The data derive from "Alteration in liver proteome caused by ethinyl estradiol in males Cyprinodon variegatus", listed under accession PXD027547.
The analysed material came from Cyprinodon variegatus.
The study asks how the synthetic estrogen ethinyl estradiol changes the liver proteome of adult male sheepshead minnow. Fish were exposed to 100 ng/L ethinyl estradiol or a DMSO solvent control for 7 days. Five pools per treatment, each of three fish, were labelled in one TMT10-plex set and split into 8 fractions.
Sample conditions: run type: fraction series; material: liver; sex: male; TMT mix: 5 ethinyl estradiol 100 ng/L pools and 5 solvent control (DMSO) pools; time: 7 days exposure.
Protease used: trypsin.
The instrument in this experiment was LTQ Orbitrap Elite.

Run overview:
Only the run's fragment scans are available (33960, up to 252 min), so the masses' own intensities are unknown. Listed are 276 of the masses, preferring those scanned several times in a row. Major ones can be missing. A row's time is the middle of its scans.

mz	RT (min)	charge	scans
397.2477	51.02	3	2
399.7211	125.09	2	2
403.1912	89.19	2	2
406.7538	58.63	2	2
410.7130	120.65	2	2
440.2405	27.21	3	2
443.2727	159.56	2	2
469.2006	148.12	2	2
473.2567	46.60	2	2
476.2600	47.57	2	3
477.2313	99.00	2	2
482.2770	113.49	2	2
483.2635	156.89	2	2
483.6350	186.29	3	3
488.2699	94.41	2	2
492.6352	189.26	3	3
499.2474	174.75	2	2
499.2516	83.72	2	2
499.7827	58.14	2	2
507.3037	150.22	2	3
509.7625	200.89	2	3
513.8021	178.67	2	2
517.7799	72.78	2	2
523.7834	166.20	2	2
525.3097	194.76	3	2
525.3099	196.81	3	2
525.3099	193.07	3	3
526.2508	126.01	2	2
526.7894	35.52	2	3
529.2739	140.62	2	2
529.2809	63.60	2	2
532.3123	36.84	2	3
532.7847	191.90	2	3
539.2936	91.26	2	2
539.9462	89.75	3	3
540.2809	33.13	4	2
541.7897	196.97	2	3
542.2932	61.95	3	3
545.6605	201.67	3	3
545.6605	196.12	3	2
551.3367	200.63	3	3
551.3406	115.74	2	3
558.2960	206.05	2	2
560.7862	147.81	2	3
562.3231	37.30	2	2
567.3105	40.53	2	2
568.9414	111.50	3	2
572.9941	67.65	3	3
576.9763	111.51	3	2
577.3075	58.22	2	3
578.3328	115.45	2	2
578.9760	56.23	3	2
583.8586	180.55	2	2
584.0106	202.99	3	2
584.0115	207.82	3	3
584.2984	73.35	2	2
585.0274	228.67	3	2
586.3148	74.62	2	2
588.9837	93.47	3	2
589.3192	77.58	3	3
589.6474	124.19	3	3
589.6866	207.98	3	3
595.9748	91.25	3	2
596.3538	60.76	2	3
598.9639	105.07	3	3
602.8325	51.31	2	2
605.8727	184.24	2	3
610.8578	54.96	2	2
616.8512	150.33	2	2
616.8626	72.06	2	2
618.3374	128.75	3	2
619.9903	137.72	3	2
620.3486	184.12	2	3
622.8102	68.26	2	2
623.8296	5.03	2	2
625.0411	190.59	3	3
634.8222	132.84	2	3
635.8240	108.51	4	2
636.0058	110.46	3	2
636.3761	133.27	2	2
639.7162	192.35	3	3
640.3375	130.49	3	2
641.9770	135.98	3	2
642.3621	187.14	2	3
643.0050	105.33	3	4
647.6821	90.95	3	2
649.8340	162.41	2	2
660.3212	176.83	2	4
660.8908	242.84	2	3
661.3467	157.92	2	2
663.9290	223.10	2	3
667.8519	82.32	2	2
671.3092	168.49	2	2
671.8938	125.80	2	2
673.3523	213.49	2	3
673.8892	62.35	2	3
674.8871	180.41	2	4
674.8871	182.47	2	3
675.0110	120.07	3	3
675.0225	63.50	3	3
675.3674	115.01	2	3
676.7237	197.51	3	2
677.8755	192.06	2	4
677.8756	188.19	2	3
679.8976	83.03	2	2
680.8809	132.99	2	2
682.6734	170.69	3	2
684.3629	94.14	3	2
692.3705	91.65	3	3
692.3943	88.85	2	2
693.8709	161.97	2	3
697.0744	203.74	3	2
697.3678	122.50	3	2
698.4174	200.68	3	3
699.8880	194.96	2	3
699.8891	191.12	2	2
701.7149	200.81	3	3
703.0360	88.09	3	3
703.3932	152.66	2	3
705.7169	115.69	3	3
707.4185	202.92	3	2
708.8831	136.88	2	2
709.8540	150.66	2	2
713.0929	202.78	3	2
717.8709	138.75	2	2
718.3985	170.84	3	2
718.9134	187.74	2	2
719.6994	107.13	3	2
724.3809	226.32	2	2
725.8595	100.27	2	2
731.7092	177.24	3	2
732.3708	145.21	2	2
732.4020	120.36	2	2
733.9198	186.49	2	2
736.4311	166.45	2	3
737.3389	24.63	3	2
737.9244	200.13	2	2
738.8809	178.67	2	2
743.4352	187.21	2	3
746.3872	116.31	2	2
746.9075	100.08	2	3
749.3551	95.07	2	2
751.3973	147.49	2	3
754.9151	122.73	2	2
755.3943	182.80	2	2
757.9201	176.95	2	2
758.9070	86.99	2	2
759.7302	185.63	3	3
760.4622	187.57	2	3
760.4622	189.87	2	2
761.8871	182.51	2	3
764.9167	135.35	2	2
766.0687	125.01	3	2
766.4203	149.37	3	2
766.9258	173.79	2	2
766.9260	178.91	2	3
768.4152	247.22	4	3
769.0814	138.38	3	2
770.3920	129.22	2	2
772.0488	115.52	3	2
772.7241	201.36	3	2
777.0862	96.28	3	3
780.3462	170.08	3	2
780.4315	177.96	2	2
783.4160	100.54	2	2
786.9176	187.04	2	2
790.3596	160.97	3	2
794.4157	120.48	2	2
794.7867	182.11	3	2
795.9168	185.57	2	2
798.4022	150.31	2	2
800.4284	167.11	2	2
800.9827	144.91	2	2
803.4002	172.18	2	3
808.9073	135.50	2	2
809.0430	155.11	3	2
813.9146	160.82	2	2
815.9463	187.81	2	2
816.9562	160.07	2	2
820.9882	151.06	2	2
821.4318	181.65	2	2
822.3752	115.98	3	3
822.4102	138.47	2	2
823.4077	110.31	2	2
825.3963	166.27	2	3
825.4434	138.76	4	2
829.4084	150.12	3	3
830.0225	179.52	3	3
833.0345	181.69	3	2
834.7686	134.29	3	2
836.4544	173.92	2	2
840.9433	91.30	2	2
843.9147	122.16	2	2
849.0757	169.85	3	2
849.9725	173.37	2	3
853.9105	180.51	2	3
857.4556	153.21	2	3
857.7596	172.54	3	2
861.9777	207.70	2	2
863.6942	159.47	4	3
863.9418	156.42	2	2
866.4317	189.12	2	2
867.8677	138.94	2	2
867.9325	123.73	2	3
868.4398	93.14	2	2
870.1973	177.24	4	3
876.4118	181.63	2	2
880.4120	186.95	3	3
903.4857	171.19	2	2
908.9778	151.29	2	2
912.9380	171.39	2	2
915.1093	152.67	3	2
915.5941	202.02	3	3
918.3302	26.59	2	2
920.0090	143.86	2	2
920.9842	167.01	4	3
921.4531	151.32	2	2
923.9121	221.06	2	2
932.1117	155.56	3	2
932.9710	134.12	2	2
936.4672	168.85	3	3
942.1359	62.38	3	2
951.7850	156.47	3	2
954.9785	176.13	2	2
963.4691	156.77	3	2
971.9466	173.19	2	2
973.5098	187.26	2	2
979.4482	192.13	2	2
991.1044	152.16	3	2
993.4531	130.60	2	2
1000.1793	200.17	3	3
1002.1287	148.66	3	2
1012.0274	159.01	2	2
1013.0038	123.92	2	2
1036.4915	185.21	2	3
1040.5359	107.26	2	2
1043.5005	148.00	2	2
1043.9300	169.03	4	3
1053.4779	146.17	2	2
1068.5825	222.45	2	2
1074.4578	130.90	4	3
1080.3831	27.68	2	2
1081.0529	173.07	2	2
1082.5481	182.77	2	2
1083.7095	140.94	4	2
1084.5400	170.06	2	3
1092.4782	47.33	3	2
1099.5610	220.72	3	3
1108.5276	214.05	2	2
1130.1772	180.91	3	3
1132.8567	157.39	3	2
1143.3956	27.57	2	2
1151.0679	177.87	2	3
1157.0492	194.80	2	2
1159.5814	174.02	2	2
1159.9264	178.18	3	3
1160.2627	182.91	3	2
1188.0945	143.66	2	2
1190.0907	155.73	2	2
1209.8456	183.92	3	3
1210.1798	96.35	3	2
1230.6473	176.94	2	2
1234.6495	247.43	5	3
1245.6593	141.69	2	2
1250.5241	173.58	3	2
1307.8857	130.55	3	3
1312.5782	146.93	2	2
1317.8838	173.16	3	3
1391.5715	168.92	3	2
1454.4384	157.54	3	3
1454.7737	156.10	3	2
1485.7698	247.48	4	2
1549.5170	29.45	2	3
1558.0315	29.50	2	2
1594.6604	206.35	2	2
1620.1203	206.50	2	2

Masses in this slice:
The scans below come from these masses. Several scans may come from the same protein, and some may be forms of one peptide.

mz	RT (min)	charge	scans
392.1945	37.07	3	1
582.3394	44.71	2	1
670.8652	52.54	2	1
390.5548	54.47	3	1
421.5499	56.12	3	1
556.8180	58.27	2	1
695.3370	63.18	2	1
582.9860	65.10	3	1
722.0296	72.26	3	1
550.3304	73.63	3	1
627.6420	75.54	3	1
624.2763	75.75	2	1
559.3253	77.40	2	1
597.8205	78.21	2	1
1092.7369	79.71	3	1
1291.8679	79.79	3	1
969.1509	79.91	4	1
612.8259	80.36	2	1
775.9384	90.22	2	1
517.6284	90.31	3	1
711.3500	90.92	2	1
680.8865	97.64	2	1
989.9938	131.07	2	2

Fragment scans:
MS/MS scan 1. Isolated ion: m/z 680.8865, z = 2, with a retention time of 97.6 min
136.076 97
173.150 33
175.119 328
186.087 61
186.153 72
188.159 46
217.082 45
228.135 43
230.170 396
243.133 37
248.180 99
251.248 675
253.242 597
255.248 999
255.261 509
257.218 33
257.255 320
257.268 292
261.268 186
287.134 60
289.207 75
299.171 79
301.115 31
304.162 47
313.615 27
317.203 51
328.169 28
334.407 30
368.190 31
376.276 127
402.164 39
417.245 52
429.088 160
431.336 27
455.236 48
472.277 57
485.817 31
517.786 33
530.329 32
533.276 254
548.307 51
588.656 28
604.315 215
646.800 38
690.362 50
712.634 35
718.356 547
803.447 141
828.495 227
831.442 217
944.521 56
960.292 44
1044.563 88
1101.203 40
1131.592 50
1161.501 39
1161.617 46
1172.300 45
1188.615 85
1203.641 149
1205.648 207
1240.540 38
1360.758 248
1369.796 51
Best match: [+229.1629]-STDANLILER
Confidence: 99%
Marked peaks: b5 at 718.356, intact tag at 230.170, y1 at 175.119, b3 at 533.276, parent at 1360.758, y7 at 828.495, b6 at 831.442, b4 at 604.315, a6 at 803.447, y9 at 1044.563, internal ANL at 299.171, a1 at 289.207, y2-NH3 at 287.134, b7 at 944.521, y3 at 417.245, b1 at 317.203, a5 at 690.362, y2 at 304.162, internal TDAN at 402.164, y4 at 530.329, internal DAN at 301.115

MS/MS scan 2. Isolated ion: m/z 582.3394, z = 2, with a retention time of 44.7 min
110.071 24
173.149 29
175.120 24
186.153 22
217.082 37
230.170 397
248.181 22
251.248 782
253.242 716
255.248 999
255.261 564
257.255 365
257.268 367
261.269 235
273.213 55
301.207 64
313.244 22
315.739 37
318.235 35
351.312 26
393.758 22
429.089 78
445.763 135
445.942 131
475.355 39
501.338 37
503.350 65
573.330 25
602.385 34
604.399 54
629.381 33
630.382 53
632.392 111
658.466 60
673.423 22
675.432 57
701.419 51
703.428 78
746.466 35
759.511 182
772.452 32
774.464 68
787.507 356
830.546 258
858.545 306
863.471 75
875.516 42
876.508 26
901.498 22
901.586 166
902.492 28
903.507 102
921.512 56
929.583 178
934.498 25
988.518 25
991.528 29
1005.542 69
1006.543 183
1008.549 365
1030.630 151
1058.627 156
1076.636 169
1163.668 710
Best match: [+229.1629]-AK[+229.1629]EAAES
Confidence: 99%
Marked peaks: parent at 1163.668, intact tag at 230.170, b3 at 787.507, b4 at 858.545, a4 at 830.546, a3 at 759.511, b5 at 929.583, a5 at 901.586, b6 at 1058.627, a6 at 1030.630, y6 at 863.471, b1 at 301.207, b2 at 658.466, a1 at 273.213, y2-H2O at 217.082, parent-H2O 2+ at 573.330

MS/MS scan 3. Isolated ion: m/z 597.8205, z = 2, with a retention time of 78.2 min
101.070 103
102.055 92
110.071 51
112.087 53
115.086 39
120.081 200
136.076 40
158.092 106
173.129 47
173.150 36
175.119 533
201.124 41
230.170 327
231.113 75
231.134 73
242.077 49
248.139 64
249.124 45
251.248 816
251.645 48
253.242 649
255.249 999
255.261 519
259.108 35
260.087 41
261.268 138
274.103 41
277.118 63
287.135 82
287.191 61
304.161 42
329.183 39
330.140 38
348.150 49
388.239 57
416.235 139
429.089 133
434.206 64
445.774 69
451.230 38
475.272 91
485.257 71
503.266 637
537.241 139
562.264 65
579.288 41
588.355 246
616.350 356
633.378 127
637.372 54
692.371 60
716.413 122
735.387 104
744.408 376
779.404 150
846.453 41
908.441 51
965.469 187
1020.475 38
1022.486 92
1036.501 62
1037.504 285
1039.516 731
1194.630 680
Best match: [+229.1629]-GESIQFER
Confidence: 99%
Marked peaks: parent at 1194.630, b3 at 503.266, y1 at 175.119, b5 at 744.408, b4 at 616.350, intact tag at 230.170, a4 at 588.355, F immonium at 120.081, y6 at 779.404, b2 at 416.235, a5 at 716.413, y1-NH3 at 158.092, Q immonium at 101.070, E immonium at 102.055, a3 at 475.272, y2-NH3 at 287.135, b3-H2O at 485.257, y4-NH3 at 562.264, y3-NH3 at 434.206, b1 at 287.191, y5 at 692.371, a2 at 388.239, R-NH3 immonium at 112.087, y7 at 908.441, y2 at 304.161, y4 at 579.288, internal SIQ at 329.183, y3 at 451.230

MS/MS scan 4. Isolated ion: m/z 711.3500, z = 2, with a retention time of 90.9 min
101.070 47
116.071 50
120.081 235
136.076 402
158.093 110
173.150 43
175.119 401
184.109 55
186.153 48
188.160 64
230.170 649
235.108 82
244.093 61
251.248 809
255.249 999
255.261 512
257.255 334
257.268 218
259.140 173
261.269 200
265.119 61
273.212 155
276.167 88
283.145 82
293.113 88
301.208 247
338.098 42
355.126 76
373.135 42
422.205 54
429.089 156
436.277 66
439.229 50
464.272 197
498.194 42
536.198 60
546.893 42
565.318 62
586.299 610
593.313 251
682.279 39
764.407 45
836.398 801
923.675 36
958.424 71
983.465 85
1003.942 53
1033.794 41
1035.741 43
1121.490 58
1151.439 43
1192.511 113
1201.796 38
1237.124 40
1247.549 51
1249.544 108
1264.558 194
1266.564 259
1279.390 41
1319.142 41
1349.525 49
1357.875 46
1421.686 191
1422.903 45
Best match: [+229.1629]-AYEQDFYTR
Confidence: 99%
Marked peaks: b5 at 836.398, intact tag at 230.170, y4 at 586.299, Y immonium at 136.076, y1 at 175.119, b3 at 593.313, b1 at 301.208, F immonium at 120.081, b2 at 464.272, parent at 1421.686, y2-NH3 at 259.140, a1 at 273.212, y1-NH3 at 158.093, y2 at 276.167, b6 at 983.465, internal EQD-H2O at 355.126, y7 at 958.424, a2 at 436.277, a3 at 565.318, internal YEQD at 536.198, y8 at 1121.490, y3-NH3 at 422.205, y3 at 439.229, Q immonium at 101.070, internal EQD at 373.135

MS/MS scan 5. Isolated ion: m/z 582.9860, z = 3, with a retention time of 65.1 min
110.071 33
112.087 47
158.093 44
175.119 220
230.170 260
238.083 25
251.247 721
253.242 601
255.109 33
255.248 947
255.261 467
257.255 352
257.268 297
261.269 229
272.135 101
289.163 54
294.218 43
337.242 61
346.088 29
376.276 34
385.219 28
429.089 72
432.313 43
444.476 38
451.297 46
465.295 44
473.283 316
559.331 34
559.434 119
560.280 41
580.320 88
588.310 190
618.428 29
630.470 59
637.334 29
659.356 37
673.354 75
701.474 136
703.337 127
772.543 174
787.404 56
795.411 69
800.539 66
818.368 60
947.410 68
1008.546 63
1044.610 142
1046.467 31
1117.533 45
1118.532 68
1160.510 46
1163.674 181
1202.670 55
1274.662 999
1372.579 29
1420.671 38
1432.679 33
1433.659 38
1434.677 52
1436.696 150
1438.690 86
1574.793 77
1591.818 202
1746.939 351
Best match: [+229.1629]-K[+229.1629]NVEDDDALNR
Confidence: 99%
Marked peaks: b7 at 1274.662, parent at 1746.939, y4 at 473.283, intact tag at 230.170, y1 at 175.119, y5 at 588.310, a3 at 772.543, b5 at 1044.610, b2 at 701.474, y6 at 703.337, a1 at 559.434, y2-NH3 at 272.135, b6 2+ at 580.320, b8 2+ at 673.354, y8 at 947.410, b3 at 800.539, y7 at 818.368, y2 at 289.163, R-NH3 immonium at 112.087, y10 at 1160.510, b4 2+ at 465.295, y1-NH3 at 158.093, b1 2+ at 294.218, y9 at 1046.467, internal DDD at 346.088, y3-NH3 at 385.219

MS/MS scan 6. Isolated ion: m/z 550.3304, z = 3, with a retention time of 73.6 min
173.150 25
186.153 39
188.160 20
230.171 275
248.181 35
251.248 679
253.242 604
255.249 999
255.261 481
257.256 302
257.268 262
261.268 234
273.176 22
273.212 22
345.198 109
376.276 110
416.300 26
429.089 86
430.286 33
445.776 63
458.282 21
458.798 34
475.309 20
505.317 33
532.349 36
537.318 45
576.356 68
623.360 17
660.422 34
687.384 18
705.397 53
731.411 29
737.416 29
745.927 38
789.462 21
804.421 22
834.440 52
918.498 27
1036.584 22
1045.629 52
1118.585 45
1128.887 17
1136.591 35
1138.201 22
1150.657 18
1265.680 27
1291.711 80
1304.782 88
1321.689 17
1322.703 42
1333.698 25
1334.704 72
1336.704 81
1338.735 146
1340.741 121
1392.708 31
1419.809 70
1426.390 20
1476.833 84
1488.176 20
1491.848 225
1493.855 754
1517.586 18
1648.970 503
Best match: [+229.1629]-DIK[+229.1629]EEAEK[+229.1629]
Confidence: 90%
Marked peaks: parent at 1648.970, intact tag at 230.171, y1 at 376.276, b1 at 345.198, y7 at 1304.782, y3 at 576.356, y4 at 705.397, y5 at 834.440, b5 2+ at 537.318, a2 at 430.286, y2 at 505.317, b2 at 458.282, y4-H2O at 687.384

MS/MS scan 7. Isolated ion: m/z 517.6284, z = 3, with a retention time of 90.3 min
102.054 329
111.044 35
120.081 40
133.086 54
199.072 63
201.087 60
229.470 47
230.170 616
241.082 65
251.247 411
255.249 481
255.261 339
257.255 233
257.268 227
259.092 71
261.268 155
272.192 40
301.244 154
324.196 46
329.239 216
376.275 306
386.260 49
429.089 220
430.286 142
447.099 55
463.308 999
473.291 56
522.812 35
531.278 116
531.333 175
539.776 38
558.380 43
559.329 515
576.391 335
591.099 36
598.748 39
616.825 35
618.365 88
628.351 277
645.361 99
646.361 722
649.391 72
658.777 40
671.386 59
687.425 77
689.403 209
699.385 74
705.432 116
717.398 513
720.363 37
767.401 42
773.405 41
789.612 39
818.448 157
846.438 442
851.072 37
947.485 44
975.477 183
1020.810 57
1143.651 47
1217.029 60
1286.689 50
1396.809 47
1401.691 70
Best match: [+229.1629]-VTESAEELSK[+229.1629]
Confidence: 99%
Marked peaks: y2 at 463.308, b4 at 646.361, intact tag at 230.170, b3 at 559.329, b5 at 717.398, b6 at 846.438, y3 at 576.391, E immonium at 102.054, y1 at 376.275, b4-H2O at 628.351, b1 at 329.239, a5 at 689.403, b7 at 975.477, a3 at 531.333, a6 at 818.448, a1 at 301.244, b2 at 430.286, y4 at 705.432, a4 at 618.365, y4-H2O at 687.425, b5-H2O at 699.385, internal EE at 259.092, internal EE-H2O at 241.082, internal AE at 201.087, a7 at 947.485, y3-H2O at 558.380

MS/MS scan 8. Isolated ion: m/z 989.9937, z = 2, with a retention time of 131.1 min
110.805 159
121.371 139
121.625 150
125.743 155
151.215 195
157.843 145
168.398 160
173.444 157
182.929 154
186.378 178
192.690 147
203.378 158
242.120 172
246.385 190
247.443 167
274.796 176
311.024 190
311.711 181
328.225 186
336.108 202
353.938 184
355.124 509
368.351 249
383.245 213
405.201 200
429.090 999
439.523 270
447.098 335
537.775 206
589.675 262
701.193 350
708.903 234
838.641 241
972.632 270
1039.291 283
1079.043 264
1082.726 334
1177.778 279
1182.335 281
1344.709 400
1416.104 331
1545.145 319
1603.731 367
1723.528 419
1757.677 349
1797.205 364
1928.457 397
Best match: no peptide assigned

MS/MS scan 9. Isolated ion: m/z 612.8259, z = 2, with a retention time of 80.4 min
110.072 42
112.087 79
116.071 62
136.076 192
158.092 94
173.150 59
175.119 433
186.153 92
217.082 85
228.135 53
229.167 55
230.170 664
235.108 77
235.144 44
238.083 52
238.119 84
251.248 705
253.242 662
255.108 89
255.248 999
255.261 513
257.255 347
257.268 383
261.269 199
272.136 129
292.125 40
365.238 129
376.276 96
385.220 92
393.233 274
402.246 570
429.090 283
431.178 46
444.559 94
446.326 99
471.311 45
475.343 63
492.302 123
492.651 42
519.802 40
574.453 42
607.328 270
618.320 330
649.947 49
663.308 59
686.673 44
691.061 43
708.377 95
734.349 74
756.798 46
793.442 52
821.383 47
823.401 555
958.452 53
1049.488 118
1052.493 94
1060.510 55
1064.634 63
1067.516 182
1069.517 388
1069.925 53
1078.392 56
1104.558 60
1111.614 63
Best match: [+229.1629]-YVDTDLNR
Confidence: 98%
Marked peaks: intact tag at 230.170, y3 at 402.246, b5 at 823.401, y1 at 175.119, y5 at 618.320, b1 at 393.233, b3 at 607.328, Y immonium at 136.076, y2-NH3 at 272.136, a1 at 365.238, b2 at 492.302, b4 at 708.377, y1-NH3 at 158.092, y3-NH3 at 385.220, R-NH3 immonium at 112.087, internal VDTD at 431.178

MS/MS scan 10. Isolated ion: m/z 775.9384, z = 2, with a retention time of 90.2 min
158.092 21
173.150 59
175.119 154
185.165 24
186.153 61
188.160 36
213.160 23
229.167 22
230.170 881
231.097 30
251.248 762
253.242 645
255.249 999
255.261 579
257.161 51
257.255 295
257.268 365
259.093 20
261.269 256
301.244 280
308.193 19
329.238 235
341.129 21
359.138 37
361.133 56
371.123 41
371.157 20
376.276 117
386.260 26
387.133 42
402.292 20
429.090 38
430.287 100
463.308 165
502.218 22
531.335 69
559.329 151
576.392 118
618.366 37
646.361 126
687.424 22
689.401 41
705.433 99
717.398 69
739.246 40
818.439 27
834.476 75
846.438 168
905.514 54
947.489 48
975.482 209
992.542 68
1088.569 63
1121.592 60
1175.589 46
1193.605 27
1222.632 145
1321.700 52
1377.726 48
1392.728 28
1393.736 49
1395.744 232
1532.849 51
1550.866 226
The same neutral mass as scan 7, in a different charge state and at about the same time. Shared peaks include that scan's b4, b5, b6, b7, y1, y2, y3 and y4.
Best match: [+229.1629]-VTESAEELSK[+229.1629]
Confidence: 99%
Marked peaks: intact tag at 230.170, a1 at 301.244, b1 at 329.238, parent at 1550.866, b7 at 975.482, b6 at 846.438, y2 at 463.308, b3 at 559.329, y9 at 1222.632, b4 at 646.361, y3 at 576.392, y1 at 376.276, b2 at 430.287, y4 at 705.433, y5 at 834.476, a3 at 531.335, b5 at 717.398, y7 at 992.542, b8 at 1088.569, y8 at 1121.592, y6 at 905.514, a7 at 947.489, b9 at 1175.589, a5 at 689.401, a4 at 618.366, y4-H2O at 687.424, a2 at 402.292

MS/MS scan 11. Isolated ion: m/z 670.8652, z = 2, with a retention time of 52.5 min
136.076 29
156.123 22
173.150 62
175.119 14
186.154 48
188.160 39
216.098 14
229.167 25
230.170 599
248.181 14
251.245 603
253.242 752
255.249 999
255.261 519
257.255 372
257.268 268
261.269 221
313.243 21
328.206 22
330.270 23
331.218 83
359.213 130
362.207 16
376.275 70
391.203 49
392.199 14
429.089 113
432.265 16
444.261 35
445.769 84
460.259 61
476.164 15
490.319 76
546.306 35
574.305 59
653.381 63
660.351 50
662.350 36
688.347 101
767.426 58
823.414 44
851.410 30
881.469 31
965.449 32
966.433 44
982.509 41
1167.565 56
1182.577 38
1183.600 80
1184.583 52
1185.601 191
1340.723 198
Best match: [+229.1629]-ETNNYNK[+229.1629]
Confidence: 90%
Marked peaks: intact tag at 230.170, parent at 1340.723, b1 at 359.213, b4 at 688.347, a1 at 331.218, y2 at 490.319, y1 at 376.275, y3 at 653.381, b2 at 460.259, b3 at 574.305, y4 at 767.426, a4 at 660.351, a5 at 823.414, y6 at 982.509, parent-NH3 2+ at 662.350, a3 at 546.306, b6 at 965.449, y5 at 881.469, b5 at 851.410, Y immonium at 136.076, a2 at 432.265

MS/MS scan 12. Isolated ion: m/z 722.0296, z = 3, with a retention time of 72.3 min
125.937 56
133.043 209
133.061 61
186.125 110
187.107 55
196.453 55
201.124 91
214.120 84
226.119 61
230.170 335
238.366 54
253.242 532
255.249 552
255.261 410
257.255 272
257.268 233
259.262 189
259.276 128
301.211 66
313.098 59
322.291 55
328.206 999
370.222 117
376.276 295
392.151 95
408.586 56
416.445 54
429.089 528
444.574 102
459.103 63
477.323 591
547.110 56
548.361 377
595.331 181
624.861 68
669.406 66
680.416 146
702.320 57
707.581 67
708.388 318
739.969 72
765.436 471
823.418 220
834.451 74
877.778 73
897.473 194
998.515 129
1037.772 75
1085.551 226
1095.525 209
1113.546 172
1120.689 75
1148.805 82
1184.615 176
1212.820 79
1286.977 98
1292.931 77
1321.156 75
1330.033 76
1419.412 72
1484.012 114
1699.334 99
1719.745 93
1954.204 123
Best match: NVRPQLGC[+57.0215]TSVEDC[+57.0215]ATK[+229.1629]
Confidence: 99%
Marked peaks: y2 at 477.323, b7 at 765.436, y3 at 548.361, intact tag at 230.170, y4 at 708.388, y1 at 376.276, a10 at 1085.551, y5 at 823.418, C(cam) immonium at 133.043, b5 at 595.331, b10 at 1113.546, b3 at 370.222, a2 at 186.125, b2 at 214.120

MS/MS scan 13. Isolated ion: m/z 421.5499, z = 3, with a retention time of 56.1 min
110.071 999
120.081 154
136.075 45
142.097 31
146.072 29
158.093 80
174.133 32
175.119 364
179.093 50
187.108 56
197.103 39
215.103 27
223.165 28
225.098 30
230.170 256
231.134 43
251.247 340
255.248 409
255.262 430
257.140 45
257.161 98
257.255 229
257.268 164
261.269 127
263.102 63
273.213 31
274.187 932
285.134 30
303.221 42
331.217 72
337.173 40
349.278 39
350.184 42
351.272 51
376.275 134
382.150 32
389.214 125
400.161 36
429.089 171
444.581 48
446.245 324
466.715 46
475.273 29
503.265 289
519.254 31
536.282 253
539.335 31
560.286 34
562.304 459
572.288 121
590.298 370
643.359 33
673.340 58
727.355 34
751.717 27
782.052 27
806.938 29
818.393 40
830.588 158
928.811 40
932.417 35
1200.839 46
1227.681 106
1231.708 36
Best match: [+229.1629]-TDGSHFDVR
Confidence: 99%
Marked peaks: H immonium at 110.071, y2 at 274.187, a4 at 562.304, b4 at 590.298, y1 at 175.119, b2 at 446.245, b3 at 503.265, intact tag at 230.170, y4 at 536.282, F immonium at 120.081, y3 at 389.214, b4-H2O at 572.288, y2-NH3 at 257.161, y1-NH3 at 158.093, b1 at 331.217, internal FD at 263.102, y5 at 673.340, internal DV-CO at 187.108, y8 2+ at 466.715, internal HF-CO at 257.140, a1 at 303.221, y5 2+ at 337.173, internal SH-CO at 197.103, internal HFD at 400.161, y8 at 932.417, b5 at 727.355, y4-NH3 at 519.254, internal HF at 285.134, internal SH at 225.098, a3 at 475.273, internal DV at 215.103

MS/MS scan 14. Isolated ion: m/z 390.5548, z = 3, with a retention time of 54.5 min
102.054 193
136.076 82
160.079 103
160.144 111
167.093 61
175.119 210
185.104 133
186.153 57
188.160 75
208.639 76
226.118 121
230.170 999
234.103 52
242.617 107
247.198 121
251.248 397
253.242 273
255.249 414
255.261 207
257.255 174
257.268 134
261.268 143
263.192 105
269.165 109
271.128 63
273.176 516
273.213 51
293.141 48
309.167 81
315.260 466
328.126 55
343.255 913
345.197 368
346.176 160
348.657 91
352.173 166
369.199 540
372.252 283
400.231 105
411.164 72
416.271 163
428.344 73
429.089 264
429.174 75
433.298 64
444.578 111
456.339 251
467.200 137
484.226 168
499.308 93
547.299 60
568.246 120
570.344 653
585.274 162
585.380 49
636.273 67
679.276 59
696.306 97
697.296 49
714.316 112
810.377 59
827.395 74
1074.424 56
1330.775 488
Best match: [+229.1629]-LLETDH[+57.0215]R
Confidence: 90%
Marked peaks: intact tag at 230.170, b1 at 343.255, y2 at 369.199, a1 at 315.260, b2 at 456.339, y1 at 175.119, E immonium at 102.054, y3 at 484.226, y2-NH3 at 352.173, y4 at 585.274, y3-NH3 at 467.200, y2 2+ at 185.104, y4-NH3 at 568.246, y5 at 714.316, y3 2+ at 242.617, y5-H2O at 696.306, y5-H2O 2+ at 348.657, y6 at 827.395, a2 at 428.344, internal TDH[+57.0215] at 411.164, y6-NH3 at 810.377, y3-NH3 2+ at 234.103, y5-NH3 at 697.296, b3 at 585.380, y4 2+ at 293.141

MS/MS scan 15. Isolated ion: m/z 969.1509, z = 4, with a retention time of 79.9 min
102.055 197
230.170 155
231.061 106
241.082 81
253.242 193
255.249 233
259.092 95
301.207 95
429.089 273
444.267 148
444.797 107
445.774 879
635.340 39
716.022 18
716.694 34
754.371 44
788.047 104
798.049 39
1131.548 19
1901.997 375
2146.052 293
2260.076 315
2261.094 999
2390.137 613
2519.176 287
Best match: [+229.1629]-APAK[+229.1629]K[+229.1629]EEDDDDEDDEEEEEEDDDEDDD at M+1
Confidence: 60%
Marked peaks: b14 at 2261.094, b15 at 2390.137, b11 at 1901.997, b13 at 2146.052, b16 at 2519.176, E immonium at 102.055, intact tag at 230.170, y2-H2O at 231.061, b1 at 301.207, internal EE at 259.092, internal EE-H2O at 241.082, b14 3+ at 754.371, b13 3+ at 716.022

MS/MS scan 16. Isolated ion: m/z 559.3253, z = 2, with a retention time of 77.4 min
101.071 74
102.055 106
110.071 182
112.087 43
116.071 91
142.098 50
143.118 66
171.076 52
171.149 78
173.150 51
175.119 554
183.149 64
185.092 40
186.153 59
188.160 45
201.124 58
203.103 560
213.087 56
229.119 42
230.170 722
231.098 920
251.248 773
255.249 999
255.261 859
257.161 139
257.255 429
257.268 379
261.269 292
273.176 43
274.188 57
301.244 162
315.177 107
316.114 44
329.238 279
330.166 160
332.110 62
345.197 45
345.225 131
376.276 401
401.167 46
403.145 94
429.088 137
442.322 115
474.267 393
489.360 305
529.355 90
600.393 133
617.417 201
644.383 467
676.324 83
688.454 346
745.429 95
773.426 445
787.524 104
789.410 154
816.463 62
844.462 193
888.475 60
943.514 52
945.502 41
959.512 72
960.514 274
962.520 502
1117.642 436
Best match: [+229.1629]-VLSDEAVR
Confidence: 99%
Marked peaks: intact tag at 230.170, y1 at 175.119, b4 at 644.383, b5 at 773.426, parent at 1117.642, y4 at 474.267, b1 at 329.238, b6 at 844.462, a1 at 301.244, y7 at 789.410, y2-NH3 at 257.161, y3 at 345.225, b2 at 442.322, E immonium at 102.055, a5 at 745.429, internal SDEA at 403.145, b3 at 529.355, y6 at 676.324, a6 at 816.463, internal SDE at 332.110, y2 at 274.188, internal DEA at 316.114, R-NH3 immonium at 112.087

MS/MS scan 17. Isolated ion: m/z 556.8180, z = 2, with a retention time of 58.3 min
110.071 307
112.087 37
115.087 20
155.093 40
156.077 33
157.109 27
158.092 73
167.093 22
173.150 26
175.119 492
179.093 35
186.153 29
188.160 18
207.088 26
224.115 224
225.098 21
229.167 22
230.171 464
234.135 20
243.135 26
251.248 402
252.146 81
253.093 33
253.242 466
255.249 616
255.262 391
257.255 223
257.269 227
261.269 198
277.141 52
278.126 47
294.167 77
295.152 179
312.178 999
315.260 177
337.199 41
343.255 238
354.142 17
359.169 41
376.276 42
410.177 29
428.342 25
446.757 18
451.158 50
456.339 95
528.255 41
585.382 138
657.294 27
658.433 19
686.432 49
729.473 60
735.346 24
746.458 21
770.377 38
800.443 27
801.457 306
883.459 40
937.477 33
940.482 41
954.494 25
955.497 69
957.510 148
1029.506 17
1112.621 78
Relative to scan 14, the neutral mass is about 57.02 Da lighter. Shared peaks include that scan's b1, b2, b3 and y1. Shifted by that mass: that scan's y2 to 312.178, y4 to 528.255, y5 to 657.294, y6 to 770.377.
Best match: [+229.1629]-LLETDHR
Confidence: 98%
Marked peaks: y2 at 312.178, y1 at 175.119, intact tag at 230.171, H immonium at 110.071, b5 at 801.457, b1 at 343.255, y2-NH3 at 295.152, a1 at 315.260, b3 at 585.382, b2 at 456.339, parent at 1112.621, y2-H2O at 294.167, y1-NH3 at 158.092, b4 at 686.432, y4 at 528.255, y6 at 770.377, R-NH3 immonium at 112.087, internal DH at 253.093, y3-NH3 at 410.177, y5 at 657.294, y1-H2O at 157.109, internal LE at 243.135, a2 at 428.342, internal DH-CO at 225.098, a4 at 658.433, internal TDH at 354.142

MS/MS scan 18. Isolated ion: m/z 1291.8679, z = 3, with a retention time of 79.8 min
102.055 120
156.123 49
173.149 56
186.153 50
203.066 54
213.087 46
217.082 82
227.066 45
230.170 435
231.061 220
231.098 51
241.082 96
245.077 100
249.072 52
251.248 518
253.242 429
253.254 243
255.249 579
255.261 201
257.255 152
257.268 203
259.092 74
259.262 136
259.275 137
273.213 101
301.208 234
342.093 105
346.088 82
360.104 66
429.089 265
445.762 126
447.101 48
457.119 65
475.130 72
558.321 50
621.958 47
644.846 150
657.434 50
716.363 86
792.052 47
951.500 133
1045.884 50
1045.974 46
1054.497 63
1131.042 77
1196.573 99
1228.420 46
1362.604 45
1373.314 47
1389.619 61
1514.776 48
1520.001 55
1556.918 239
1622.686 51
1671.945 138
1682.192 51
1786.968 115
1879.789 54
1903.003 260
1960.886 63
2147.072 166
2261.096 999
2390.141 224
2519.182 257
Best match: [+229.1629]-APAK[+229.1629]K[+229.1629]EEDDDDEDDEEEEEEDDDEDDD at M+1
Confidence: 90%
Marked peaks: b14 at 2261.096, intact tag at 230.170, b16 at 2519.182, b8 at 1556.918, b1 at 301.208, b15 at 2390.141, y2-H2O at 231.061, b9 at 1671.945, b11 2+ at 951.500, E immonium at 102.055, b10 at 1786.968, internal EDD-H2O at 342.093, a1 at 273.213, y3-H2O at 346.088, b14 2+ at 1131.042, y4-H2O at 475.130, internal EDD at 360.104, y2 at 249.072, b23-NH3 2+ at 1682.192

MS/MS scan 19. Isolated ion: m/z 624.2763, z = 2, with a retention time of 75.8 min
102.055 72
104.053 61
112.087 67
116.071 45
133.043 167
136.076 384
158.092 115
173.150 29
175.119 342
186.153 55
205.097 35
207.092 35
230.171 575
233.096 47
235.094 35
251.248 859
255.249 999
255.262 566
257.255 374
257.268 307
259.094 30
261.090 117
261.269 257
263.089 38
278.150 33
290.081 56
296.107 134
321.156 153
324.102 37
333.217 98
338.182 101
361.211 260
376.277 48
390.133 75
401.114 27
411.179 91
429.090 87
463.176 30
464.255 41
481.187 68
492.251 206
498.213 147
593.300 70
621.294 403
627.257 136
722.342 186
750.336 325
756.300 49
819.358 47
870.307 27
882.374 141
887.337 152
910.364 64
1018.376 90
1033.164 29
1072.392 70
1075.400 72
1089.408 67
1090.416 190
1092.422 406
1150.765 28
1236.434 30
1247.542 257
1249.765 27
Best match: [+229.1629]-MMEEC[+57.0215]YR
Confidence: 99%
Marked peaks: intact tag at 230.171, b3 at 621.294, Y immonium at 136.076, y1 at 175.119, b4 at 750.336, b1 at 361.211, parent at 1247.542, b2 at 492.251, a4 at 722.342, C(cam) immonium at 133.043, y2-NH3 at 321.156, y6 at 887.337, y3 at 498.213, a5 at 882.374, y4 at 627.257, y1-NH3 at 158.092, y2 at 338.182, a1 at 333.217, internal MEE at 390.133, E immonium at 102.055, a3 at 593.300, y3-NH3 at 481.187, R-NH3 immonium at 112.087, b5 at 910.364, M immonium at 104.053, y5 at 756.300, a2 at 464.255, y6-NH3 at 870.307

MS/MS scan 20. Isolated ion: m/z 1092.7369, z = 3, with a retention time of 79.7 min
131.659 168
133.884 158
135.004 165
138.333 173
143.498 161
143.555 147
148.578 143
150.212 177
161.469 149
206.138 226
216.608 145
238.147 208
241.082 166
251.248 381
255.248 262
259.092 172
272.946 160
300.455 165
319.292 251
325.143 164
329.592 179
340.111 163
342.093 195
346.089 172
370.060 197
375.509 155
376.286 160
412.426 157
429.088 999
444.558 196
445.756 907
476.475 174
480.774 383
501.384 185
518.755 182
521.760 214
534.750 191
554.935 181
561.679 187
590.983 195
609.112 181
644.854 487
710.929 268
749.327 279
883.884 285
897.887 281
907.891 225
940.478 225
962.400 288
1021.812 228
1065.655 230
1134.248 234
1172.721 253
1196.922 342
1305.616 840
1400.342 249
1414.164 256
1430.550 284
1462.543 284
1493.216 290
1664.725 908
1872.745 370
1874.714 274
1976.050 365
Best match: [+229.1629]-K[+229.1629]EEDDDDEDDEEEEEEDDDEDDD
Confidence: 60%
Marked peaks: b10 at 1664.725, b7 at 1305.616, b4 2+ at 480.774, y3-H2O at 346.089

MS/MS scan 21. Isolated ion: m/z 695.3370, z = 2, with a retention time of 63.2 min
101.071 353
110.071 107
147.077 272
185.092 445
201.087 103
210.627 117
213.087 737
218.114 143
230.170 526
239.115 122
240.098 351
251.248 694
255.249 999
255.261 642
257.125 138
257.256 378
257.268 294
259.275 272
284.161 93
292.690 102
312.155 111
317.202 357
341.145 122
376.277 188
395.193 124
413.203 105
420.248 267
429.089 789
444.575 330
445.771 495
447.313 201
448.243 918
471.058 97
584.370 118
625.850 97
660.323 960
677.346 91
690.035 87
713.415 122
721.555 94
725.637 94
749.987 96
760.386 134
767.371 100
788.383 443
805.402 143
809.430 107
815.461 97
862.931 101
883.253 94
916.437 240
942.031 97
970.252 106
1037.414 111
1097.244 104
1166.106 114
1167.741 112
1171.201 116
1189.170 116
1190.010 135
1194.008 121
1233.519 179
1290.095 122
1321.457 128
Best match: [+229.1629]-SMPDQQQQAQ
Confidence: 99%
Marked peaks: b4 at 660.323, b2 at 448.243, intact tag at 230.170, b5 at 788.383, b1 at 317.202, Q immonium at 101.071, y1 at 147.077, a2 at 420.248, b6 at 916.437, y2 at 218.114, a5 at 760.386, internal PDQ at 341.145, y2-NH3 at 201.087

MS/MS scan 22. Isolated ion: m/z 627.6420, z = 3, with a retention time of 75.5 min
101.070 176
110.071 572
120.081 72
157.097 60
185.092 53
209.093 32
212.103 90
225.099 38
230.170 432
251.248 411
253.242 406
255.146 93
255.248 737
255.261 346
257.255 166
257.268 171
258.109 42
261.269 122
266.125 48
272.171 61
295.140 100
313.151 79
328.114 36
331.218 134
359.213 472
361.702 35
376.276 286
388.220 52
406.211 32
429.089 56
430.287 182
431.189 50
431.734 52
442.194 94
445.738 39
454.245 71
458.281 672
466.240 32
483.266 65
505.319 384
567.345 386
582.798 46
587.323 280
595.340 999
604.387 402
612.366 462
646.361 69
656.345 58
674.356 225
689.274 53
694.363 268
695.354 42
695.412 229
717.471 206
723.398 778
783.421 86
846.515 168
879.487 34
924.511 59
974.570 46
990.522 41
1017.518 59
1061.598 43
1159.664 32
Best match: [+229.1629]-ELDSHFNDPNPNPR
Confidence: 99%
Marked peaks: H immonium at 110.071, b1 at 359.213, intact tag at 230.170, b3 at 587.323, y6 at 694.363, b4 at 674.356, a1 at 331.218, y2-NH3 at 255.146, F immonium at 120.081, a4 at 646.361, y4 at 483.266, y2 at 272.171, b4-H2O at 656.345, y4-NH3 at 466.240, b5 2+ at 406.211

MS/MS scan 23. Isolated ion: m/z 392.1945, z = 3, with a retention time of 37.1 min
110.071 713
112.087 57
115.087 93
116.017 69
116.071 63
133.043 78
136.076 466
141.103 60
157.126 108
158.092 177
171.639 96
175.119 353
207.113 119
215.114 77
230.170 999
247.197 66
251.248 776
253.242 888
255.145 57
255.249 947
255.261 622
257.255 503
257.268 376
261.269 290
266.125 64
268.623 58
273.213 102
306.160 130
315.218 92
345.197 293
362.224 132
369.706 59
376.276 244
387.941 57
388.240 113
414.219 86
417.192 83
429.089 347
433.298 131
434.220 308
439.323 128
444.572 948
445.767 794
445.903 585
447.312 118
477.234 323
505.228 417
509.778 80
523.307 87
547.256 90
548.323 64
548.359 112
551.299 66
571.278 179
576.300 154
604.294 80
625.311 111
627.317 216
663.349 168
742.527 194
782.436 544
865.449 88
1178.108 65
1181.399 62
Best match: [+229.1629]-DC[+57.0215]VHQMR
Confidence: 99%
Marked peaks: intact tag at 230.170, H immonium at 110.071, b2 at 505.228, y1 at 175.119, a2 at 477.234, y3 at 434.220, b1 at 345.197, y4 at 571.278, y1-NH3 at 158.092, a3 at 576.300, y2 at 306.160, y3-NH3 at 417.192, b3 at 604.294, C(cam) immonium at 133.043, R-NH3 immonium at 112.087

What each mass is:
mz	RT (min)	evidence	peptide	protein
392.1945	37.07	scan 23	[+229.1629]-DC[+57.0215]VHQMR	glutaminase (A0A3Q2EB62)
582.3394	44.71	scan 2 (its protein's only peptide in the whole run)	[+229.1629]-AK[+229.1629]EAAES	Mitochondrial pyruvate carrier (A0A3Q2E8Q8) (rests on one peptide)
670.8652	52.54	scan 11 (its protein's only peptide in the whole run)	[+229.1629]-ETNNYNK[+229.1629]	Plexin b2a, tandem duplicate 1 (A0A3Q2FL82) (rests on one peptide)
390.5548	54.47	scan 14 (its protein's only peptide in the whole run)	[+229.1629]-LLETDH[+57.0215]R	COX2 (rests on one peptide)
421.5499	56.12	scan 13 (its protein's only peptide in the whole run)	[+229.1629]-TDGSHFDVR	Polymerase delta-interacting protein 2 (A0A3Q2FVG8) (rests on one peptide)
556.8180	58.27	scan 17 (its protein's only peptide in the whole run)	[+229.1629]-LLETDHR	COX2 (rests on one peptide)
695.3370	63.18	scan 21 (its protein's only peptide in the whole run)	[+229.1629]-SMPDQQQQAQ	Large ribosomal subunit protein eL30 (A0A3Q2EK31) (rests on one peptide)
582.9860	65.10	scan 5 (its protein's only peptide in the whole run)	[+229.1629]-K[+229.1629]NVEDDDALNR	Ubiquitin recognition factor in ER-associated degradation protein 1 (A0A3Q2GN52) (rests on one peptide)
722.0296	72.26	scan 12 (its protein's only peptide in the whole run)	NVRPQLGC[+57.0215]TSVEDC[+57.0215]ATK[+229.1629]	Pre-B-cell leukemia homeobox interacting protein 1a (A0A3Q2G0D5) (rests on one peptide)
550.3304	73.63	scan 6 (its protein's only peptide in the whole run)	[+229.1629]-DIK[+229.1629]EEAEK[+229.1629]	Proteasome subunit alpha type (A0A3Q2CLV2) (rests on one peptide)
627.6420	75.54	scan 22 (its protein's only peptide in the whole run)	[+229.1629]-ELDSHFNDPNPNPR	Serpin peptidase inhibitor, clade D (heparin cofactor), member 1 (A0A3Q2EFC6) (rests on one peptide)
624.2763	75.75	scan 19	[+229.1629]-MMEEC[+57.0215]YR	Peroxisomal sarcosine oxidase (A0A3Q2CPC8)
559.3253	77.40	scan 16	[+229.1629]-VLSDEAVR	glutaminase (A0A3Q2EB62)
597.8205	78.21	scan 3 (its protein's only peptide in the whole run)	[+229.1629]-GESIQFER	cholesterol 7-desaturase (A0A3Q2ECS1) (rests on one peptide)
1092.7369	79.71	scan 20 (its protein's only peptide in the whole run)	[+229.1629]-K[+229.1629]EEDDDDEDDEEEEEEDDDEDDD (uncertain)	High mobility group protein B1-like (A0A3Q2CZM1), if the peptide is right (rests on one peptide)
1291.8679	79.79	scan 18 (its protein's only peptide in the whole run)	[+229.1629]-APAK[+229.1629]K[+229.1629]EEDDDDEDDEEEEEEDDDEDDD at M+1	High mobility group protein B1-like (A0A3Q2CZM1) (rests on one peptide)
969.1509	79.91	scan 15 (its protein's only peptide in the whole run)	[+229.1629]-APAK[+229.1629]K[+229.1629]EEDDDDEDDEEEEEEDDDEDDD at M+1 (uncertain)	High mobility group protein B1-like (A0A3Q2CZM1), if the peptide is right (rests on one peptide)
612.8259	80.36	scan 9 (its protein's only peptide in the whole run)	[+229.1629]-YVDTDLNR	Aspartoacylase (A0A3Q2CDL6) (rests on one peptide)
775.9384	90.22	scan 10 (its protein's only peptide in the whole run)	[+229.1629]-VTESAEELSK[+229.1629]	ADP-ribosylation factor (A0A3Q2CUN9) (rests on one peptide)
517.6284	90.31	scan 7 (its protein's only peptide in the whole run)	[+229.1629]-VTESAEELSK[+229.1629]	ADP-ribosylation factor (A0A3Q2CUN9) (rests on one peptide)
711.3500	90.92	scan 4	[+229.1629]-AYEQDFYTR	Peroxisomal sarcosine oxidase (A0A3Q2CPC8)
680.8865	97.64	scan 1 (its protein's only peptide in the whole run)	[+229.1629]-STDANLILER	Single-stranded DNA binding protein 1 (A0A3Q2D3D5) (rests on one peptide)
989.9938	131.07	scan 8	unknown	-

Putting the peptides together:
- Scans 4 and 19: 2 peptides of Peroxisomal sarcosine oxidase (A0A3Q2CPC8). These scans cover residues 57-72 of its 388 residues.
- Scans 16 and 23: 2 peptides of glutaminase (A0A3Q2EB62). These scans cover residues 113-119 and 383-390 of its 605 residues.